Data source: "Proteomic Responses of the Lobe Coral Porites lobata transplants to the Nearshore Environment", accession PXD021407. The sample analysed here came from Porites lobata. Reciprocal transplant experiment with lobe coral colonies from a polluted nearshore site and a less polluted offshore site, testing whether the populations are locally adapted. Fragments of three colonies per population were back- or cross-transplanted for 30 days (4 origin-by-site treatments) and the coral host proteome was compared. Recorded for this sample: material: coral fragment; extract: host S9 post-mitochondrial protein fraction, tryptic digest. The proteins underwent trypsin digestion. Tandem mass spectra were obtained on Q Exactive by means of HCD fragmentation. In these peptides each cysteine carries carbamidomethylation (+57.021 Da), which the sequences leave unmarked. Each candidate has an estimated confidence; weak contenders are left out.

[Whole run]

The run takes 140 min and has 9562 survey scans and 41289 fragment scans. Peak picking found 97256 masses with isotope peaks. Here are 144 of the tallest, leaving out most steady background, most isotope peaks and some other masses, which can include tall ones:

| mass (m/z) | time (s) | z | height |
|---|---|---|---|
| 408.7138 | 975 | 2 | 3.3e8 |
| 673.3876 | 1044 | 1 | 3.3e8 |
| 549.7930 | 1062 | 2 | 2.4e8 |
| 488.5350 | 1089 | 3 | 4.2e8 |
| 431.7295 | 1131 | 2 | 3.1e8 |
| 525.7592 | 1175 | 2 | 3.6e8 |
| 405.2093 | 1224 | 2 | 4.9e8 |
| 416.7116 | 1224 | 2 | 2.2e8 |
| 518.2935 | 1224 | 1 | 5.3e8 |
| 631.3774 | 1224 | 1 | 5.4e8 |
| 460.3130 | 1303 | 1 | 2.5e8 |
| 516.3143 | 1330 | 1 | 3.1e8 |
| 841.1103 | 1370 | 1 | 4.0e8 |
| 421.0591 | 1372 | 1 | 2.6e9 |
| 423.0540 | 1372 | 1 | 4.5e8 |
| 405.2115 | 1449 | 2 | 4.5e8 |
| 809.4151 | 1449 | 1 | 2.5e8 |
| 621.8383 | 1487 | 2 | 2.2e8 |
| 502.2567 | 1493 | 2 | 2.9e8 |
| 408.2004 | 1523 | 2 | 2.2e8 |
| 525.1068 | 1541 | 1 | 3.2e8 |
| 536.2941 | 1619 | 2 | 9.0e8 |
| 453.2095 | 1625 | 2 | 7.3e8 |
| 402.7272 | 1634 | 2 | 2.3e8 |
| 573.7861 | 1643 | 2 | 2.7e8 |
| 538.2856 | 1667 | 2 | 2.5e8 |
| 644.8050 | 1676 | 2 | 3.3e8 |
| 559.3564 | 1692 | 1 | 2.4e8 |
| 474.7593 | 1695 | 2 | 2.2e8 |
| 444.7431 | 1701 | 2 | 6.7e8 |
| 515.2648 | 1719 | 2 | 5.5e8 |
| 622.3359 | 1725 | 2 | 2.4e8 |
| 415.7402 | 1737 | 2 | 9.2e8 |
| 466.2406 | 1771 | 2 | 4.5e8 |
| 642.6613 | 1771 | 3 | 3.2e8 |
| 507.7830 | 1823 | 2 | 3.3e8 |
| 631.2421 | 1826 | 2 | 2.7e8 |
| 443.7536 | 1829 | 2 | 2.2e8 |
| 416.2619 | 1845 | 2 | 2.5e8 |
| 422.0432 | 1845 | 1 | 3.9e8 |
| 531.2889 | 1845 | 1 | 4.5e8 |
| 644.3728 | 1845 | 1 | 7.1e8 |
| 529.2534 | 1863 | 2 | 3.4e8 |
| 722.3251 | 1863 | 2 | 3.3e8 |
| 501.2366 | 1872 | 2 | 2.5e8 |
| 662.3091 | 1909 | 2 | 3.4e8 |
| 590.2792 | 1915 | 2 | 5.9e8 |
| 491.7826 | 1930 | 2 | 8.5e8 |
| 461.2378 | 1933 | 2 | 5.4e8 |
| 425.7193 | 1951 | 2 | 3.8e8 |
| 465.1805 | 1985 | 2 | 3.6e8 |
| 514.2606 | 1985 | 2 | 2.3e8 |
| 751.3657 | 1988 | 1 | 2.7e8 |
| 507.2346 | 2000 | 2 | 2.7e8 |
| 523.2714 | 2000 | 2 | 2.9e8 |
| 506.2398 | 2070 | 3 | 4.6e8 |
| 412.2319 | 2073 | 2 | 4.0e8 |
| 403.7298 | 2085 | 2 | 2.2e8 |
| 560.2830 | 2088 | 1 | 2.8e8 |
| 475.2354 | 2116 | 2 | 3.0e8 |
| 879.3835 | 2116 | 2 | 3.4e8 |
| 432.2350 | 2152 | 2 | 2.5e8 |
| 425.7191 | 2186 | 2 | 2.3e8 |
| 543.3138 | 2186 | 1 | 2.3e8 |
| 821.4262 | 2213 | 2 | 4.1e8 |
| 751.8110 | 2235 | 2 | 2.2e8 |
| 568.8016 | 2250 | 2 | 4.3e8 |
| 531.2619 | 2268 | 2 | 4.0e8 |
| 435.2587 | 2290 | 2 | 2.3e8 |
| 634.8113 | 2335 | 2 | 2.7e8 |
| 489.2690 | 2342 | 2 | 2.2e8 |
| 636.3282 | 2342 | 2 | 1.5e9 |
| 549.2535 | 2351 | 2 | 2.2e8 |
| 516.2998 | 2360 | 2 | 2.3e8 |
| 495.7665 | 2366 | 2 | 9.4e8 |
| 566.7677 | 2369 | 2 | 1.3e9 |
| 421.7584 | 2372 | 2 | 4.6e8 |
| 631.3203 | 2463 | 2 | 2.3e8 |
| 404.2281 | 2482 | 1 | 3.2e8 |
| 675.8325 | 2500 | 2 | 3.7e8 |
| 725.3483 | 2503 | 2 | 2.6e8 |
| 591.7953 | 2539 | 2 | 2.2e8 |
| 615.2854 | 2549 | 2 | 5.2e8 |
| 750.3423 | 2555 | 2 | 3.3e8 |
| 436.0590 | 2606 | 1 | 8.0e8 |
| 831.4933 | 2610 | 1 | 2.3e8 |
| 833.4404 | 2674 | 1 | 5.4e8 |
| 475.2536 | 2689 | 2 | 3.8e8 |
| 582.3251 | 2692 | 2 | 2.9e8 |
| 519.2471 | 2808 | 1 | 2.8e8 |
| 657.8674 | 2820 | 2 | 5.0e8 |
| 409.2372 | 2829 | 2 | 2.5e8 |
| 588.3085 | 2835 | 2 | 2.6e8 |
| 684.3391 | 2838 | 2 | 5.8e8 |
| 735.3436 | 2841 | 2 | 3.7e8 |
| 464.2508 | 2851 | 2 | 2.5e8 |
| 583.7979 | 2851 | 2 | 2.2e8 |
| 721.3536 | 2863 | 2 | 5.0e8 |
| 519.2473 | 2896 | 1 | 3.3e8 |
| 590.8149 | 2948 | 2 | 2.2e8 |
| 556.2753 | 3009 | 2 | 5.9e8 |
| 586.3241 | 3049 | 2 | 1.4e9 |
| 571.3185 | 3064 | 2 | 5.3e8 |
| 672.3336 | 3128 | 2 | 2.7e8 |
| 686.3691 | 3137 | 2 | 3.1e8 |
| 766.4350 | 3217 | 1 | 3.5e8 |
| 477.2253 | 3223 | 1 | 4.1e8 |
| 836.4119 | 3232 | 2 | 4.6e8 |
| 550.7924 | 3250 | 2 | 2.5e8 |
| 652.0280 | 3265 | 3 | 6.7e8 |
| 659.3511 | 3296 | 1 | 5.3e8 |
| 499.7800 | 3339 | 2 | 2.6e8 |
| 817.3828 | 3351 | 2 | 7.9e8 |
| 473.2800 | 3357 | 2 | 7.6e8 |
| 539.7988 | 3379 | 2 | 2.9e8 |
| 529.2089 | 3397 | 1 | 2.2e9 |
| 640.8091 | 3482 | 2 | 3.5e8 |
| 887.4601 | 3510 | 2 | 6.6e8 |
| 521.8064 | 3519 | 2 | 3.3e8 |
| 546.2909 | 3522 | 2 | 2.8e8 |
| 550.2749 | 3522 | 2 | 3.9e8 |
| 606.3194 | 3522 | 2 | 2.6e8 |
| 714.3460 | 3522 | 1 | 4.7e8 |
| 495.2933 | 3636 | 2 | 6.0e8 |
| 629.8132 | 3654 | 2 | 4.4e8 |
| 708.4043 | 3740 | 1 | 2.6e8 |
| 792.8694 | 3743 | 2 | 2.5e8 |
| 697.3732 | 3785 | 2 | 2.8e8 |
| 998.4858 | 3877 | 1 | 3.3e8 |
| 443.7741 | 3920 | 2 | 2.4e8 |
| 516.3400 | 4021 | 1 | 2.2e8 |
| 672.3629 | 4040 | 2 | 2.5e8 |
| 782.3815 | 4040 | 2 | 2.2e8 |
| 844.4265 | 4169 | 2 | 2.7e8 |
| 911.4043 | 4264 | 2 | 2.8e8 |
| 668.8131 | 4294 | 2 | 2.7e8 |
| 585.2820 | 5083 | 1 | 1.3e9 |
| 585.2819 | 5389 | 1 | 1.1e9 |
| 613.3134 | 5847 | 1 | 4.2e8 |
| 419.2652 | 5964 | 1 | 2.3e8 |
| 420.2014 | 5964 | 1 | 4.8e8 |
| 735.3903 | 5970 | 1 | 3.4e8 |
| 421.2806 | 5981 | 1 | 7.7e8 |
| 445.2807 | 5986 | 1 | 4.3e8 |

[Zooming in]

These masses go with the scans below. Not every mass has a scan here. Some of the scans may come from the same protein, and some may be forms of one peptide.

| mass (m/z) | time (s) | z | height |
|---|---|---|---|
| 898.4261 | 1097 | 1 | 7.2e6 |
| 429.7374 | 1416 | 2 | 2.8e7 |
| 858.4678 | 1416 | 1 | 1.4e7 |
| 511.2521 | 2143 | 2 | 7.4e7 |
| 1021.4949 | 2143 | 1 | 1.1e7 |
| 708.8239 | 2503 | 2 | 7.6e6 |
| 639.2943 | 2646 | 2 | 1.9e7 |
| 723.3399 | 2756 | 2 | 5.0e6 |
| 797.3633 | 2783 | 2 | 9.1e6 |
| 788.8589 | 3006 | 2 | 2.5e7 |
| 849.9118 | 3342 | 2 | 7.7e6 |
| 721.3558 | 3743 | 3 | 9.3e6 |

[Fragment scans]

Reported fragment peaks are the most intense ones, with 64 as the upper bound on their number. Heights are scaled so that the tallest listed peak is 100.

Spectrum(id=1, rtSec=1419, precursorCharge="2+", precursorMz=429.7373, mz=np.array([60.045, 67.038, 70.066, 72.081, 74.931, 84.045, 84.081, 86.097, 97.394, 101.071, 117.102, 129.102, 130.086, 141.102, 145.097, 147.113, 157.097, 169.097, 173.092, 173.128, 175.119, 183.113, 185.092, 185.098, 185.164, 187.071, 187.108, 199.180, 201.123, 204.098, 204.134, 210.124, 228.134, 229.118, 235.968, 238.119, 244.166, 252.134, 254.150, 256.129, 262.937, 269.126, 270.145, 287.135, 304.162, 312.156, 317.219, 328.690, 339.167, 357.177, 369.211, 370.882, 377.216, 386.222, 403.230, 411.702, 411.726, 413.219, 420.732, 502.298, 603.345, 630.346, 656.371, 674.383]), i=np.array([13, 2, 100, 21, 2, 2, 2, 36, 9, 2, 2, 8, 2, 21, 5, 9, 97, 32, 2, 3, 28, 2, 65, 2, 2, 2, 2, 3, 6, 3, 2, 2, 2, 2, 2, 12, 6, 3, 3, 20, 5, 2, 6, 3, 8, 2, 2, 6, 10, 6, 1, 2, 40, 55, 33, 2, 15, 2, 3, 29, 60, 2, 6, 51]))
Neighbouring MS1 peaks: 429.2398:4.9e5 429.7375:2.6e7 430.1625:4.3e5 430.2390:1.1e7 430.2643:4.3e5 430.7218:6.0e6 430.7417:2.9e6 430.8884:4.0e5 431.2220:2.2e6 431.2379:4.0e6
Matches:
* SPATVVER [99%]
Fragment matches: 175.119 [y1], 304.162 [y2], 403.230 [y3], 502.298 [y4], 603.345 [y5], 674.383 [y6], 386.222 [y7^2], 185.092 [b2], 256.129 [b3], 357.177 [b4], 287.135 [y2-NH3], 656.371 [y6-H2O], 328.690 [y6-H2O^2], 377.216 [y7-H2O^2], 238.119 [b3-H2O], 339.167 [b4-H2O], 60.045 [a1], 157.097 [a2], 228.134 [a3], 420.732 [precursor-H2O^2], 141.102 [int PA-CO], 145.097 [int AT-CO], 169.097 [int PA], 173.092 [int AT], 173.128 [int TV-CO], 183.113 [int TV-H2O], 201.123 [int TV], 229.118 [int VE], 252.134 [int PAT-H2O], 270.145 [int PAT], 369.211 [int PATV], 70.066 [Imm-P], 72.081 [Imm-V], 84.045 [Imm-E-H2O]

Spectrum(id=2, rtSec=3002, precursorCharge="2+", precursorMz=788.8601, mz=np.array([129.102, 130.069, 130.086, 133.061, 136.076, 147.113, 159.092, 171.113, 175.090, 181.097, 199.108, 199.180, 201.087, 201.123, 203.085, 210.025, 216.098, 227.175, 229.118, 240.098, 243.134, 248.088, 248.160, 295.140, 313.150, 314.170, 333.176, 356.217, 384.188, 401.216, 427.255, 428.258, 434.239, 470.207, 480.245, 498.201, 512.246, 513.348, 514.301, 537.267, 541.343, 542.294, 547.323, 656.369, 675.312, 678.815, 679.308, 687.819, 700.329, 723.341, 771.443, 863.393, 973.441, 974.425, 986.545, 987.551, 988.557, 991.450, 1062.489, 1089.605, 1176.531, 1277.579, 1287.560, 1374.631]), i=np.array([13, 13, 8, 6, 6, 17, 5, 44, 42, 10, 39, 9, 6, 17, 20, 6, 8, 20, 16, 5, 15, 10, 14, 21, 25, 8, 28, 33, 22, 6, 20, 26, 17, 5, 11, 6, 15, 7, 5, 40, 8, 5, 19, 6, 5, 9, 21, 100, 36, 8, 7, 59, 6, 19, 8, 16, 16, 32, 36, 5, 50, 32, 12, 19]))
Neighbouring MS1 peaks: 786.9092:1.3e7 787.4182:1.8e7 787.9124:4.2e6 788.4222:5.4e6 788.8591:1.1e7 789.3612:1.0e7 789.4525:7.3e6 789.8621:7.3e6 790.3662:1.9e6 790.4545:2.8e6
Matches:
* MAPTNAQYYGFGEK [99%]
Fragment matches: 147.113 [y1], 333.176 [y3], 480.245 [y4], 537.267 [y5], 700.329 [y6], 863.393 [y7], 991.450 [y8], 1062.489 [y9], 1176.531 [y10], 1277.579 [y11], 1374.631 [y12], 687.819 [y12^2], 723.341 [y13^2], 203.085 [b2], 129.102 [y1-H2O], 130.086 [y1-NH3], 973.441 [y8-H2O], 974.425 [y8-NH3], 678.815 [y12-H2O^2], 679.308 [y12-NH3^2], 498.201 [b5-NH3], 175.090 [a2], 171.113 [int PT-CO], 181.097 [int PT-H2O], 199.108 [int PT], 216.098 [int TN], 295.140 [int PTN-H2O], 313.150 [int PTN], 384.188 [int APTN], 512.246 [int PTNAQ], 675.312 [int PTNAQY], 136.076 [Imm-Y]

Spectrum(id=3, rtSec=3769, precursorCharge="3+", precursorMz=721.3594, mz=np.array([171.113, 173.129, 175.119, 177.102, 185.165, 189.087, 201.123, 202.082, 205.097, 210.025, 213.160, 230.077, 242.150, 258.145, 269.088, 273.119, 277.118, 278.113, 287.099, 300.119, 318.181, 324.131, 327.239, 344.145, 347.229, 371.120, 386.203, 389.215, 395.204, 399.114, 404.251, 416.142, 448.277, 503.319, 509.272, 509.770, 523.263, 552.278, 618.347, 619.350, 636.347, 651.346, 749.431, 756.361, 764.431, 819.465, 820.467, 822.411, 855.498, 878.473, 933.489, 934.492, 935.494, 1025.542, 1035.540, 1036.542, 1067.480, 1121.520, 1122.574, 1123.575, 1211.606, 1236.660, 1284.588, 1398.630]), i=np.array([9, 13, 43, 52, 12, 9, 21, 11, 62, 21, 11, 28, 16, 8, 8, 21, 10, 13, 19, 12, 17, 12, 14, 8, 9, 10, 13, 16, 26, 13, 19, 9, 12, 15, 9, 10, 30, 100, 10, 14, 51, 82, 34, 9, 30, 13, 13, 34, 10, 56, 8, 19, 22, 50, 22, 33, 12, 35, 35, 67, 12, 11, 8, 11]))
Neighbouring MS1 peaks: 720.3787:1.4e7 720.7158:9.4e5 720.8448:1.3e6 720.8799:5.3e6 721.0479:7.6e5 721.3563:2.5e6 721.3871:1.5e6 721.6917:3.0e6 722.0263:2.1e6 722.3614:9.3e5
Matches:
* SGQLIHADPSDYNLVYVDR [98%]
Fragment matches: 175.119 [y1], 389.215 [y3], 552.278 [y4], 651.346 [y5], 764.431 [y6], 878.473 [y7], 273.119 [b3], 386.203 [b4], 636.347 [b6], 822.411 [b8], 1121.520 [b11], 1284.588 [b12], 1398.630 [b13], 756.361 [b14^2], 300.119 [int DPS], 324.131 [int HAD]
Looks chimeric with: GFLSTDTVDVGSLK (2+), giving 205.097 [b2], 318.181 [b3], 347.229 [y3], 404.251 [y4], 503.319 [y5], 618.347 [y6], 933.489 [y9]

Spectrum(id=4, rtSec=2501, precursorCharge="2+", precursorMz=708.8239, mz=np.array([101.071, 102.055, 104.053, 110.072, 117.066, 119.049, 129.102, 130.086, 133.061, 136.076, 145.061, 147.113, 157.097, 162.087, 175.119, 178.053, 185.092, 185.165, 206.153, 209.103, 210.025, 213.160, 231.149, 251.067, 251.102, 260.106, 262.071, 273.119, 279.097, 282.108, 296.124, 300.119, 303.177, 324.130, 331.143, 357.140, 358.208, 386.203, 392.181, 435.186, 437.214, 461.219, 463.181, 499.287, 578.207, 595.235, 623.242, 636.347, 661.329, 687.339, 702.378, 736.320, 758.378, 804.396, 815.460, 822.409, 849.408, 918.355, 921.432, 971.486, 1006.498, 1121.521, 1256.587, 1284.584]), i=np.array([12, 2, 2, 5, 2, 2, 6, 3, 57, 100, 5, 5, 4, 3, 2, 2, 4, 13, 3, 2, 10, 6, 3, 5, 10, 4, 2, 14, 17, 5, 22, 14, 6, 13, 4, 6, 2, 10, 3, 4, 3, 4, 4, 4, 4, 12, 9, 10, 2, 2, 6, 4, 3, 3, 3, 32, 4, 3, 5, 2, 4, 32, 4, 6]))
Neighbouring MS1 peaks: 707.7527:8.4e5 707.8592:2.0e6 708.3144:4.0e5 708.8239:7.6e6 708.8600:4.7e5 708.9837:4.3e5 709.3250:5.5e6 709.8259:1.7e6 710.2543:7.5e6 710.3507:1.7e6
Compared with scan 3, this peptide measures about 745.42 Da lighter. Shared peaks include scan 3's b3, b4, b6, b8, b11 and b12.
Matches:
* SGQLIHADPSDYN [99%]
Fragment matches: 133.061 [y1], 296.124 [y2], 595.235 [y5], 918.355 [y8], 145.061 [b2], 273.119 [b3], 386.203 [b4], 499.287 [b5], 636.347 [b6], 822.409 [b8], 1006.498 [b10], 1121.521 [b11], 1284.584 [b12], 279.097 [y2-NH3], 578.207 [y5-NH3], 804.396 [b8-H2O], 117.066 [a2], 358.208 [a4], 1256.587 [a12], 157.097 [int PS-CO], 185.092 [int PS], 209.103 [int HA], 282.108 [int DPS-H2O], 300.119 [int DPS], 324.130 [int HAD], 437.214 [int IHAD], 463.181 [int PSDY], 101.071 [Imm-Q], 110.072 [Imm-H], 136.076 [Imm-Y]

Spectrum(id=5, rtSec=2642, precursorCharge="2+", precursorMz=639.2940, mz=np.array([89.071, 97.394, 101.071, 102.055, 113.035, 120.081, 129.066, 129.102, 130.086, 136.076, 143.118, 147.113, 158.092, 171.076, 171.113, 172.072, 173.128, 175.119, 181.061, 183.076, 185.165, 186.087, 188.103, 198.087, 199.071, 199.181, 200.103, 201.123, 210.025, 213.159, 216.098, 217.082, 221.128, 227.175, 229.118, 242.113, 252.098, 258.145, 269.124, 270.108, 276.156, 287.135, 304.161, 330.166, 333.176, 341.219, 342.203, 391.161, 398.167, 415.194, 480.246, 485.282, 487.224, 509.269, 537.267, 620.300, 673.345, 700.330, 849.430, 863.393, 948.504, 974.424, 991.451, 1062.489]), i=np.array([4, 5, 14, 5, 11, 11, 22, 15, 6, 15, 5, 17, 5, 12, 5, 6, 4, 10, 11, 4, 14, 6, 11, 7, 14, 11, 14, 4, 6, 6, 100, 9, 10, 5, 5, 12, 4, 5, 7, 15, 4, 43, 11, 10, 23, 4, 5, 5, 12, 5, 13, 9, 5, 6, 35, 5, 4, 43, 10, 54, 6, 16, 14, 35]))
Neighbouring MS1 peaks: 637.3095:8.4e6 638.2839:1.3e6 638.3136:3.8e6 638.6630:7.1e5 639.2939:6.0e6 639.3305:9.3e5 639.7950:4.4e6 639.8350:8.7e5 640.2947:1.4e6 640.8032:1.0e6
Against scan 2, the neutral mass is about 299.13 Da lighter. Recurring here: scan 2's y1, y3, y4, y5, y6, y7, y8 and y9.
Matches:
* TNAQYYGFGEK [99%]
Fragment matches: 147.113 [y1], 276.156 [y2], 333.176 [y3], 480.246 [y4], 537.267 [y5], 700.330 [y6], 863.393 [y7], 991.451 [y8], 1062.489 [y9], 216.098 [b2], 287.135 [b3], 415.194 [b4], 129.102 [y1-H2O], 130.086 [y1-NH3], 258.145 [y2-H2O], 974.424 [y8-NH3], 487.224 [y8-H2O^2], 198.087 [b2-H2O], 199.071 [b2-NH3], 269.124 [b3-H2O], 270.108 [b3-NH3], 398.167 [b4-NH3], 188.103 [a2], 158.092 [int NA-CO], 186.087 [int NA], 200.103 [int AQ], 391.161 [int GFGE], 101.071 [Imm-Q], 102.055 [Imm-E], 120.081 [Imm-F], 136.076 [Imm-Y]

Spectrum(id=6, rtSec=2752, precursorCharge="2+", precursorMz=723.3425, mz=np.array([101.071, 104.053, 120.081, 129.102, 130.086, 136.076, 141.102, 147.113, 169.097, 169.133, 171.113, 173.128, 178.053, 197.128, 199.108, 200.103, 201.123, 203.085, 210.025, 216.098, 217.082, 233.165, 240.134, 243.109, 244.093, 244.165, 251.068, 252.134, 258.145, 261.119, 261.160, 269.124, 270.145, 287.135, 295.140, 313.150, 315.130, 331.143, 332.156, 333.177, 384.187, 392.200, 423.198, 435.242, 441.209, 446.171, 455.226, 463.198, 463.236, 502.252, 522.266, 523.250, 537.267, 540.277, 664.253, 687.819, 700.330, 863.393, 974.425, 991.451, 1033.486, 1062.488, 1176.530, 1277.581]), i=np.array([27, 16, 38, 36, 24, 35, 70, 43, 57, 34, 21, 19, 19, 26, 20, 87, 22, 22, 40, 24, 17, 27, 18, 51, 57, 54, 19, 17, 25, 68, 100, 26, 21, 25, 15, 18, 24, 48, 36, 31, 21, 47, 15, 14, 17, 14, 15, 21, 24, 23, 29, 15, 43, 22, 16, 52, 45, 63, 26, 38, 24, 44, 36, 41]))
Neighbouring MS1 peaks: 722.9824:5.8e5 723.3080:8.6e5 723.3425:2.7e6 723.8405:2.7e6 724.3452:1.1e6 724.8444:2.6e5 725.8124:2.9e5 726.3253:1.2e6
Relative to scan 2, this peptide measures about 131.04 Da lighter. The peaks in common include that scan's y5, y6, y7, y8, y9, y10, y11 and y12^2.
Matches:
* APTNAQYYGFGEK [90%]
Fragment matches: 147.113 [y1], 333.177 [y3], 537.267 [y5], 700.330 [y6], 863.393 [y7], 991.451 [y8], 1062.488 [y9], 1176.530 [y10], 1277.581 [y11], 687.819 [y12^2], 169.097 [b2], 270.145 [b3], 384.187 [b4], 455.226 [b5], 129.102 [y1-H2O], 130.086 [y1-NH3], 258.145 [y2-H2O], 423.198 [y7-H2O^2], 974.425 [y8-NH3], 252.134 [b3-H2O], 141.102 [a2], 269.124 [int TNA-H2O], 287.135 [int TNA], 295.140 [int PTN-H2O], 313.150 [int PTN], 101.071 [Imm-Q], 120.081 [Imm-F], 136.076 [Imm-Y]

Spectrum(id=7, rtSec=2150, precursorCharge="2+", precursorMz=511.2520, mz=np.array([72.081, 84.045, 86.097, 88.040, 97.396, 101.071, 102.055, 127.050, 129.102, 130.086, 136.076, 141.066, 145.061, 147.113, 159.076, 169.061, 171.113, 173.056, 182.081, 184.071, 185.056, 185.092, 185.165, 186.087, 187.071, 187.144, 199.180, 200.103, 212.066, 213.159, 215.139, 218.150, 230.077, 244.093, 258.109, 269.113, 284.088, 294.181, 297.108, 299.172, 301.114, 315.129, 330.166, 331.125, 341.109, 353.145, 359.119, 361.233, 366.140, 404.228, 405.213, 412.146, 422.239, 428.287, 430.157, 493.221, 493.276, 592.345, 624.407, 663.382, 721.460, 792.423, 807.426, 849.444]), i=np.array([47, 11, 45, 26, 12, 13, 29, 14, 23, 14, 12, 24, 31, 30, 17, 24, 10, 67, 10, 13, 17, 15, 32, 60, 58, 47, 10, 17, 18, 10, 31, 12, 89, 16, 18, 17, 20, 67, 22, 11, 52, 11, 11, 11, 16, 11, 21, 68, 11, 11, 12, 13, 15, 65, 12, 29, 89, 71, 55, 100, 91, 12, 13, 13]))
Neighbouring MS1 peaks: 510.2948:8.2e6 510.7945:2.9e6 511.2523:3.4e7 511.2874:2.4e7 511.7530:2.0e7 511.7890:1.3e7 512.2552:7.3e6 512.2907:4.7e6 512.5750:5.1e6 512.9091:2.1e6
Matches:
* DGGEAVAQFK [99%]
Fragment matches: 147.113 [y1], 294.181 [y2], 422.239 [y3], 493.276 [y4], 592.345 [y5], 663.382 [y6], 792.423 [y7], 849.444 [y8], 173.056 [b2], 230.077 [b3], 359.119 [b4], 430.157 [b5], 129.102 [y1-H2O], 130.086 [y1-NH3], 404.228 [y3-H2O], 405.213 [y3-NH3], 212.066 [b3-H2O], 341.109 [b4-H2O], 412.146 [b5-H2O], 88.040 [a1], 145.061 [a2], 331.125 [a4], 159.076 [int GE-CO], 169.061 [int GE-H2O], 171.113 [int AV], 187.071 [int GE], 200.103 [int AQ], 244.093 [int GGE], 258.109 [int GEA], 299.172 [int VAQ], 315.129 [int GGEA], 72.081 [Imm-V], 84.045 [Imm-E-H2O], 101.071 [Imm-Q], 102.055 [Imm-E]
Looks chimeric with: ANDPPVPLAK (2+), giving 186.087 [b2], 218.150 [y2], 301.114 [b3], 428.287 [y4], 624.407 [y6], 721.460 [y7]

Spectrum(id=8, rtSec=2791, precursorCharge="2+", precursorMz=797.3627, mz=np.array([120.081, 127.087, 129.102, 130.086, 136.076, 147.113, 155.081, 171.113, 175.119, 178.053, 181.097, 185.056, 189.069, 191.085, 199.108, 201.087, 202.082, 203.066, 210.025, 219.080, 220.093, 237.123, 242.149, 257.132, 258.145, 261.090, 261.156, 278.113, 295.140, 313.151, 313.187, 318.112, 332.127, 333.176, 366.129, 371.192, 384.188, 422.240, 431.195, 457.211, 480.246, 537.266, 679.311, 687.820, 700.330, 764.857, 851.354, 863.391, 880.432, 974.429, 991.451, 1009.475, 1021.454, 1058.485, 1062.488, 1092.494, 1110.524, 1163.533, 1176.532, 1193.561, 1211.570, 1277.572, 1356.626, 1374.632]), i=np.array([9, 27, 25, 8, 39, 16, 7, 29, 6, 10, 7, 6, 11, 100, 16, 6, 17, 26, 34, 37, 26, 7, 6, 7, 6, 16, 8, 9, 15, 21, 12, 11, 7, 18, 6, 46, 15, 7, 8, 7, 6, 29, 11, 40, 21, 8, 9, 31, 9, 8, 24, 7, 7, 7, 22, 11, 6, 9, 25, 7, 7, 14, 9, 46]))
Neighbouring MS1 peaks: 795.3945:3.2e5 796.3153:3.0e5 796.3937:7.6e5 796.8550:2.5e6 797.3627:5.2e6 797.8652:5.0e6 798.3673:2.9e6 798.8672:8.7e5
Matches:
* M(+15.99)APTNAQYYGFGEK via the M+1 peak [90%]
Fragment matches: 147.113 [y1], 333.176 [y3], 480.246 [y4], 537.266 [y5], 700.330 [y6], 863.391 [y7], 991.451 [y8], 1062.488 [y9], 1176.532 [y10], 1277.572 [y11], 1374.632 [y12], 687.820 [y12^2], 219.080 [b2], 129.102 [y1-H2O], 130.086 [y1-NH3], 258.145 [y2-H2O], 974.429 [y8-NH3], 1356.626 [y12-H2O], 679.311 [y12-NH3^2], 155.081 [b2-CH4SO], 191.085 [a2], 764.857 [precursor-CH4SO^2], 171.113 [int PT-CO], 181.097 [int PT-H2O], 199.108 [int PT], 295.140 [int PTN-H2O], 313.151 [int PTN], 384.188 [int APTN], 120.081 [Imm-F], 136.076 [Imm-Y]

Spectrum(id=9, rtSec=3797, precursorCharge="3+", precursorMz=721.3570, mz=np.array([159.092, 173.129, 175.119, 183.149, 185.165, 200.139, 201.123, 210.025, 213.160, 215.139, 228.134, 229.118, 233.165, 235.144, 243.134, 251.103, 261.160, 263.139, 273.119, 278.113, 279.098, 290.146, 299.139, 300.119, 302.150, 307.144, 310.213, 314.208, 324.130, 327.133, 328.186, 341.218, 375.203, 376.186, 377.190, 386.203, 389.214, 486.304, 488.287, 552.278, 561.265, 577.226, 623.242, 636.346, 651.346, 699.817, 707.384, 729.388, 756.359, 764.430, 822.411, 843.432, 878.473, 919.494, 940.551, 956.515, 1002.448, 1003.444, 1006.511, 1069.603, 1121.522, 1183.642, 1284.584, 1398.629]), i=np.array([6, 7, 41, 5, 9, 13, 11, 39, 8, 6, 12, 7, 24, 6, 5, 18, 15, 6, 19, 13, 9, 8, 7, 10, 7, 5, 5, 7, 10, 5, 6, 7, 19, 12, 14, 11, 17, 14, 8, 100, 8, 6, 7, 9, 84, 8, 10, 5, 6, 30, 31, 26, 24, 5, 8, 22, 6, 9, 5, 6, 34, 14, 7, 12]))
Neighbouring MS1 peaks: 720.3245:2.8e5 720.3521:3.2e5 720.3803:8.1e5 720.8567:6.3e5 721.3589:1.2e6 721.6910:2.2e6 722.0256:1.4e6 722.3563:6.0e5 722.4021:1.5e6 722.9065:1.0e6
Same precursor as scan 3 and at about the same time. Recurring here: scan 3's b13, b14^2, y1, y3, y4, y5, y6 and y7.
Matches:
* SGQLIHADPSDYNLVYVDR [99%]
Fragment matches: 175.119 [y1], 290.146 [y2], 389.214 [y3], 552.278 [y4], 651.346 [y5], 764.430 [y6], 878.473 [y7], 273.119 [b3], 386.203 [b4], 636.346 [b6], 707.384 [b7], 822.411 [b8], 1121.522 [b11], 561.265 [b11^2], 1284.584 [b12], 1398.629 [b13], 699.817 [b13^2], 756.359 [b14^2], 185.165 [int LV-CO], 200.139 [int NL-CO], 213.160 [int LV], 228.134 [int NL], 235.144 [int VY-CO], 251.103 [int DY-CO], 263.139 [int VY], 278.113 [int YN], 279.098 [int DY], 300.119 [int DPS], 324.130 [int HAD], 577.226 [int PSDYN]

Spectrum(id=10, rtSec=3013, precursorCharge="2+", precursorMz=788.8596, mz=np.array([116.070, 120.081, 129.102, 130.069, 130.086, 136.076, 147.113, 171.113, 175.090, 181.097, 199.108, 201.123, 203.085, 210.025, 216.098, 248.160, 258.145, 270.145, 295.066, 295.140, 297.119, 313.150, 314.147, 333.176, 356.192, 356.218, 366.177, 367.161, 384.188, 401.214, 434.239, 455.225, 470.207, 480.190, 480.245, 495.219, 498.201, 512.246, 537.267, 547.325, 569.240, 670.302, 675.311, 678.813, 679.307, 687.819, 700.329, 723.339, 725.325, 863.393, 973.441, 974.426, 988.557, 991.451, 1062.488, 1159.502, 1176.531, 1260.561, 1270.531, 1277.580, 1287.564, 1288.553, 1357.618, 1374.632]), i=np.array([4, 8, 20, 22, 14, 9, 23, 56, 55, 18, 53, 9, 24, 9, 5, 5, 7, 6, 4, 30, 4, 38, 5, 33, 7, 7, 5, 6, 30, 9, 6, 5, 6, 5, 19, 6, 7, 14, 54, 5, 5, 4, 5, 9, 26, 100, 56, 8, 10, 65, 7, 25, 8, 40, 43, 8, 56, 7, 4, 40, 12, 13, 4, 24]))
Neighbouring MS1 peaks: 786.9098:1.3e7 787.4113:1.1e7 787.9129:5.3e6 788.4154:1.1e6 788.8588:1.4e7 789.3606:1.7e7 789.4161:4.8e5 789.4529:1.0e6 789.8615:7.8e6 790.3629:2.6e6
Same precursor as scan 2 and at about the same time. The peaks in common include that scan's y7, y8, y9, y10, y11, y12, y12^2 and y13^2.
Matches:
* MAPTNAQYYGFGEK [99%]
Fragment matches: 147.113 [y1], 333.176 [y3], 480.245 [y4], 537.267 [y5], 700.329 [y6], 863.393 [y7], 991.451 [y8], 1062.488 [y9], 1176.531 [y10], 1277.580 [y11], 1374.632 [y12], 687.819 [y12^2], 723.339 [y13^2], 203.085 [b2], 129.102 [y1-H2O], 130.086 [y1-NH3], 258.145 [y2-H2O], 973.441 [y8-H2O], 974.426 [y8-NH3], 1159.502 [y10-NH3], 1260.561 [y11-NH3], 678.813 [y12-H2O^2], 679.307 [y12-NH3^2], 498.201 [b5-NH3], 569.240 [b6-NH3], 175.090 [a2], 171.113 [int PT-CO], 181.097 [int PT-H2O], 199.108 [int PT], 216.098 [int TN], 270.145 [int APT], 295.140 [int PTN-H2O], 313.150 [int PTN], 314.147 [int NAQ], 384.188 [int APTN], 512.246 [int PTNAQ], 675.311 [int PTNAQY], 120.081 [Imm-F], 136.076 [Imm-Y]

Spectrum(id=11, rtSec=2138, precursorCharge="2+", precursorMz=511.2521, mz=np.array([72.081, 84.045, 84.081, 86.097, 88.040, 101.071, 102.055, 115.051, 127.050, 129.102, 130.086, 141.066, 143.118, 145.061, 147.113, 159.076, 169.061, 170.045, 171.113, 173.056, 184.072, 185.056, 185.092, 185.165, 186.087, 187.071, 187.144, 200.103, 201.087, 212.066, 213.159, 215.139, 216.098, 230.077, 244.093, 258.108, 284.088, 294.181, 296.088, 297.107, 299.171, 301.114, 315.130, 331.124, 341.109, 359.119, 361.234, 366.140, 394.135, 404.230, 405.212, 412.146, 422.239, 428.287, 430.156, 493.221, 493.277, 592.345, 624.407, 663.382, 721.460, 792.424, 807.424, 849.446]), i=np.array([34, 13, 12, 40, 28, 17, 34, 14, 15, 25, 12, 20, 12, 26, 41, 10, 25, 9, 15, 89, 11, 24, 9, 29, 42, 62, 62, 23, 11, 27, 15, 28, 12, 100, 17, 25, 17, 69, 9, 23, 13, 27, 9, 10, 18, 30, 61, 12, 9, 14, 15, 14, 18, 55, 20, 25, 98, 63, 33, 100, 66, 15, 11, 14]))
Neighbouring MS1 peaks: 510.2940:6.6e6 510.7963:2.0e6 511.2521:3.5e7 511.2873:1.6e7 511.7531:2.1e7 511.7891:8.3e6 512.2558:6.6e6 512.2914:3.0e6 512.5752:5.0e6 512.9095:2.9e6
Same precursor as scan 7 and at about the same time. Recurring here: that scan's y1, y2, y3, y4, y5, y6, y7 and y8.
Matches:
* DGGEAVAQFK [99%]
Fragment matches: 147.113 [y1], 294.181 [y2], 422.239 [y3], 493.277 [y4], 592.345 [y5], 663.382 [y6], 792.424 [y7], 849.446 [y8], 173.056 [b2], 230.077 [b3], 359.119 [b4], 430.156 [b5], 129.102 [y1-H2O], 130.086 [y1-NH3], 404.230 [y3-H2O], 405.212 [y3-NH3], 212.066 [b3-H2O], 341.109 [b4-H2O], 412.146 [b5-H2O], 88.040 [a1], 145.061 [a2], 331.124 [a4], 115.051 [int GG], 143.118 [int AV-CO], 159.076 [int GE-CO], 169.061 [int GE-H2O], 171.113 [int AV], 187.071 [int GE], 200.103 [int AQ], 201.087 [int EA], 244.093 [int GGE], 258.108 [int GEA], 299.171 [int VAQ], 315.130 [int GGEA], 72.081 [Imm-V], 84.045 [Imm-E-H2O], 84.081 [Imm-K-NH3], 101.071 [Imm-Q], 102.055 [Imm-E]
Looks chimeric with: ANDPPVPLAK (2+), giving 186.087 [b2], 301.114 [b3], 428.287 [y4], 624.407 [y6], 721.460 [y7]

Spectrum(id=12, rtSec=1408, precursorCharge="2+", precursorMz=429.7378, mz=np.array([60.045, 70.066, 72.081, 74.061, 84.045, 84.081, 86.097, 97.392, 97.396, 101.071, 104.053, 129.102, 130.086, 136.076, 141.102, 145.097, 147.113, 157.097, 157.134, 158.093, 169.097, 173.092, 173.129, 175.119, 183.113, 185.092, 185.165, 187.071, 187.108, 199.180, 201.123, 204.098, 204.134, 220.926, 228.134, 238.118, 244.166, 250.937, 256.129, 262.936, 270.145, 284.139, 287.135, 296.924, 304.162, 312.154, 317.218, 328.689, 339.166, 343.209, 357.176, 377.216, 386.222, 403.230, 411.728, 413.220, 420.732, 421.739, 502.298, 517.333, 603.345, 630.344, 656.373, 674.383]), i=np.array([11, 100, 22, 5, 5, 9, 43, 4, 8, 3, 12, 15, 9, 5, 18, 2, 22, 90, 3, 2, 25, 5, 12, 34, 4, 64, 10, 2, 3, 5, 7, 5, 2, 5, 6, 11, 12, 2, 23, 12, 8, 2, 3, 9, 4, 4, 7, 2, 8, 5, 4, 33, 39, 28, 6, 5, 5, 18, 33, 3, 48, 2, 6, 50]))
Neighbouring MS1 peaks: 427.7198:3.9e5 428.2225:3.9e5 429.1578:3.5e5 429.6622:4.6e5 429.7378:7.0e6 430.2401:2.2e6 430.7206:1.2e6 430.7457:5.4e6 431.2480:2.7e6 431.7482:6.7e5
Same precursor as scan 1 and at about the same time. Shared peaks include scan 1's b4, y1, y2, y3, y4, y5, y6 and y7^2.
Matches:
* SPATVVER [99%]
Fragment matches: 175.119 [y1], 304.162 [y2], 403.230 [y3], 502.298 [y4], 603.345 [y5], 674.383 [y6], 386.222 [y7^2], 185.092 [b2], 256.129 [b3], 357.176 [b4], 158.093 [y1-NH3], 287.135 [y2-NH3], 656.373 [y6-H2O], 328.689 [y6-H2O^2], 377.216 [y7-H2O^2], 238.118 [b3-H2O], 339.166 [b4-H2O], 60.045 [a1], 157.097 [a2], 228.134 [a3], 420.732 [precursor-H2O^2], 141.102 [int PA-CO], 145.097 [int AT-CO], 169.097 [int PA], 173.092 [int AT], 173.129 [int TV-CO], 183.113 [int TV-H2O], 201.123 [int TV], 270.145 [int PAT], 70.066 [Imm-P], 72.081 [Imm-V], 74.061 [Imm-T], 84.045 [Imm-E-H2O]

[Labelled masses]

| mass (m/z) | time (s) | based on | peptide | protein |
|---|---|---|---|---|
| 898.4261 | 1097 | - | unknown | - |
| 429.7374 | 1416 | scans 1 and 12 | SPATVVER | Alpha-glucosidase (A0ABN8N9R5) |
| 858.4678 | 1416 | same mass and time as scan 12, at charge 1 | SPATVVER | Alpha-glucosidase (A0ABN8N9R5) |
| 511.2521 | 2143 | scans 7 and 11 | DGGEAVAQFK | Alpha-glucosidase (A0ABN8N9R5) |
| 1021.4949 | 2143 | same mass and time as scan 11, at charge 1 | DGGEAVAQFK | Alpha-glucosidase (A0ABN8N9R5) |
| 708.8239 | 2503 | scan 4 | SGQLIHADPSDYN | Alpha-glucosidase (A0ABN8N9R5) |
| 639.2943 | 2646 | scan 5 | TNAQYYGFGEK | Alpha-glucosidase (A0ABN8N9R5) |
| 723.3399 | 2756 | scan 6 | APTNAQYYGFGEK | Alpha-glucosidase (A0ABN8N9R5) |
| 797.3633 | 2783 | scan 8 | M(+15.99)APTNAQYYGFGEK via the M+1 peak | Alpha-glucosidase (A0ABN8N9R5) |
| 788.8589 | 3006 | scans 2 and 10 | MAPTNAQYYGFGEK | Alpha-glucosidase (A0ABN8N9R5) |
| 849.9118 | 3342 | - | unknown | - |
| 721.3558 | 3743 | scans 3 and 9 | SGQLIHADPSDYNLVYVDR | Alpha-glucosidase (A0ABN8N9R5) |

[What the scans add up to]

- Scans 1, 2, 3, 4, 5, 6, 7, 8, 9, 10, 11 and 12: 7 peptides of Alpha-glucosidase (PLOB_00004535, A0ABN8N9R5). These scans cover residues 77-84, 122-140 and 142-165 of its 953 residues.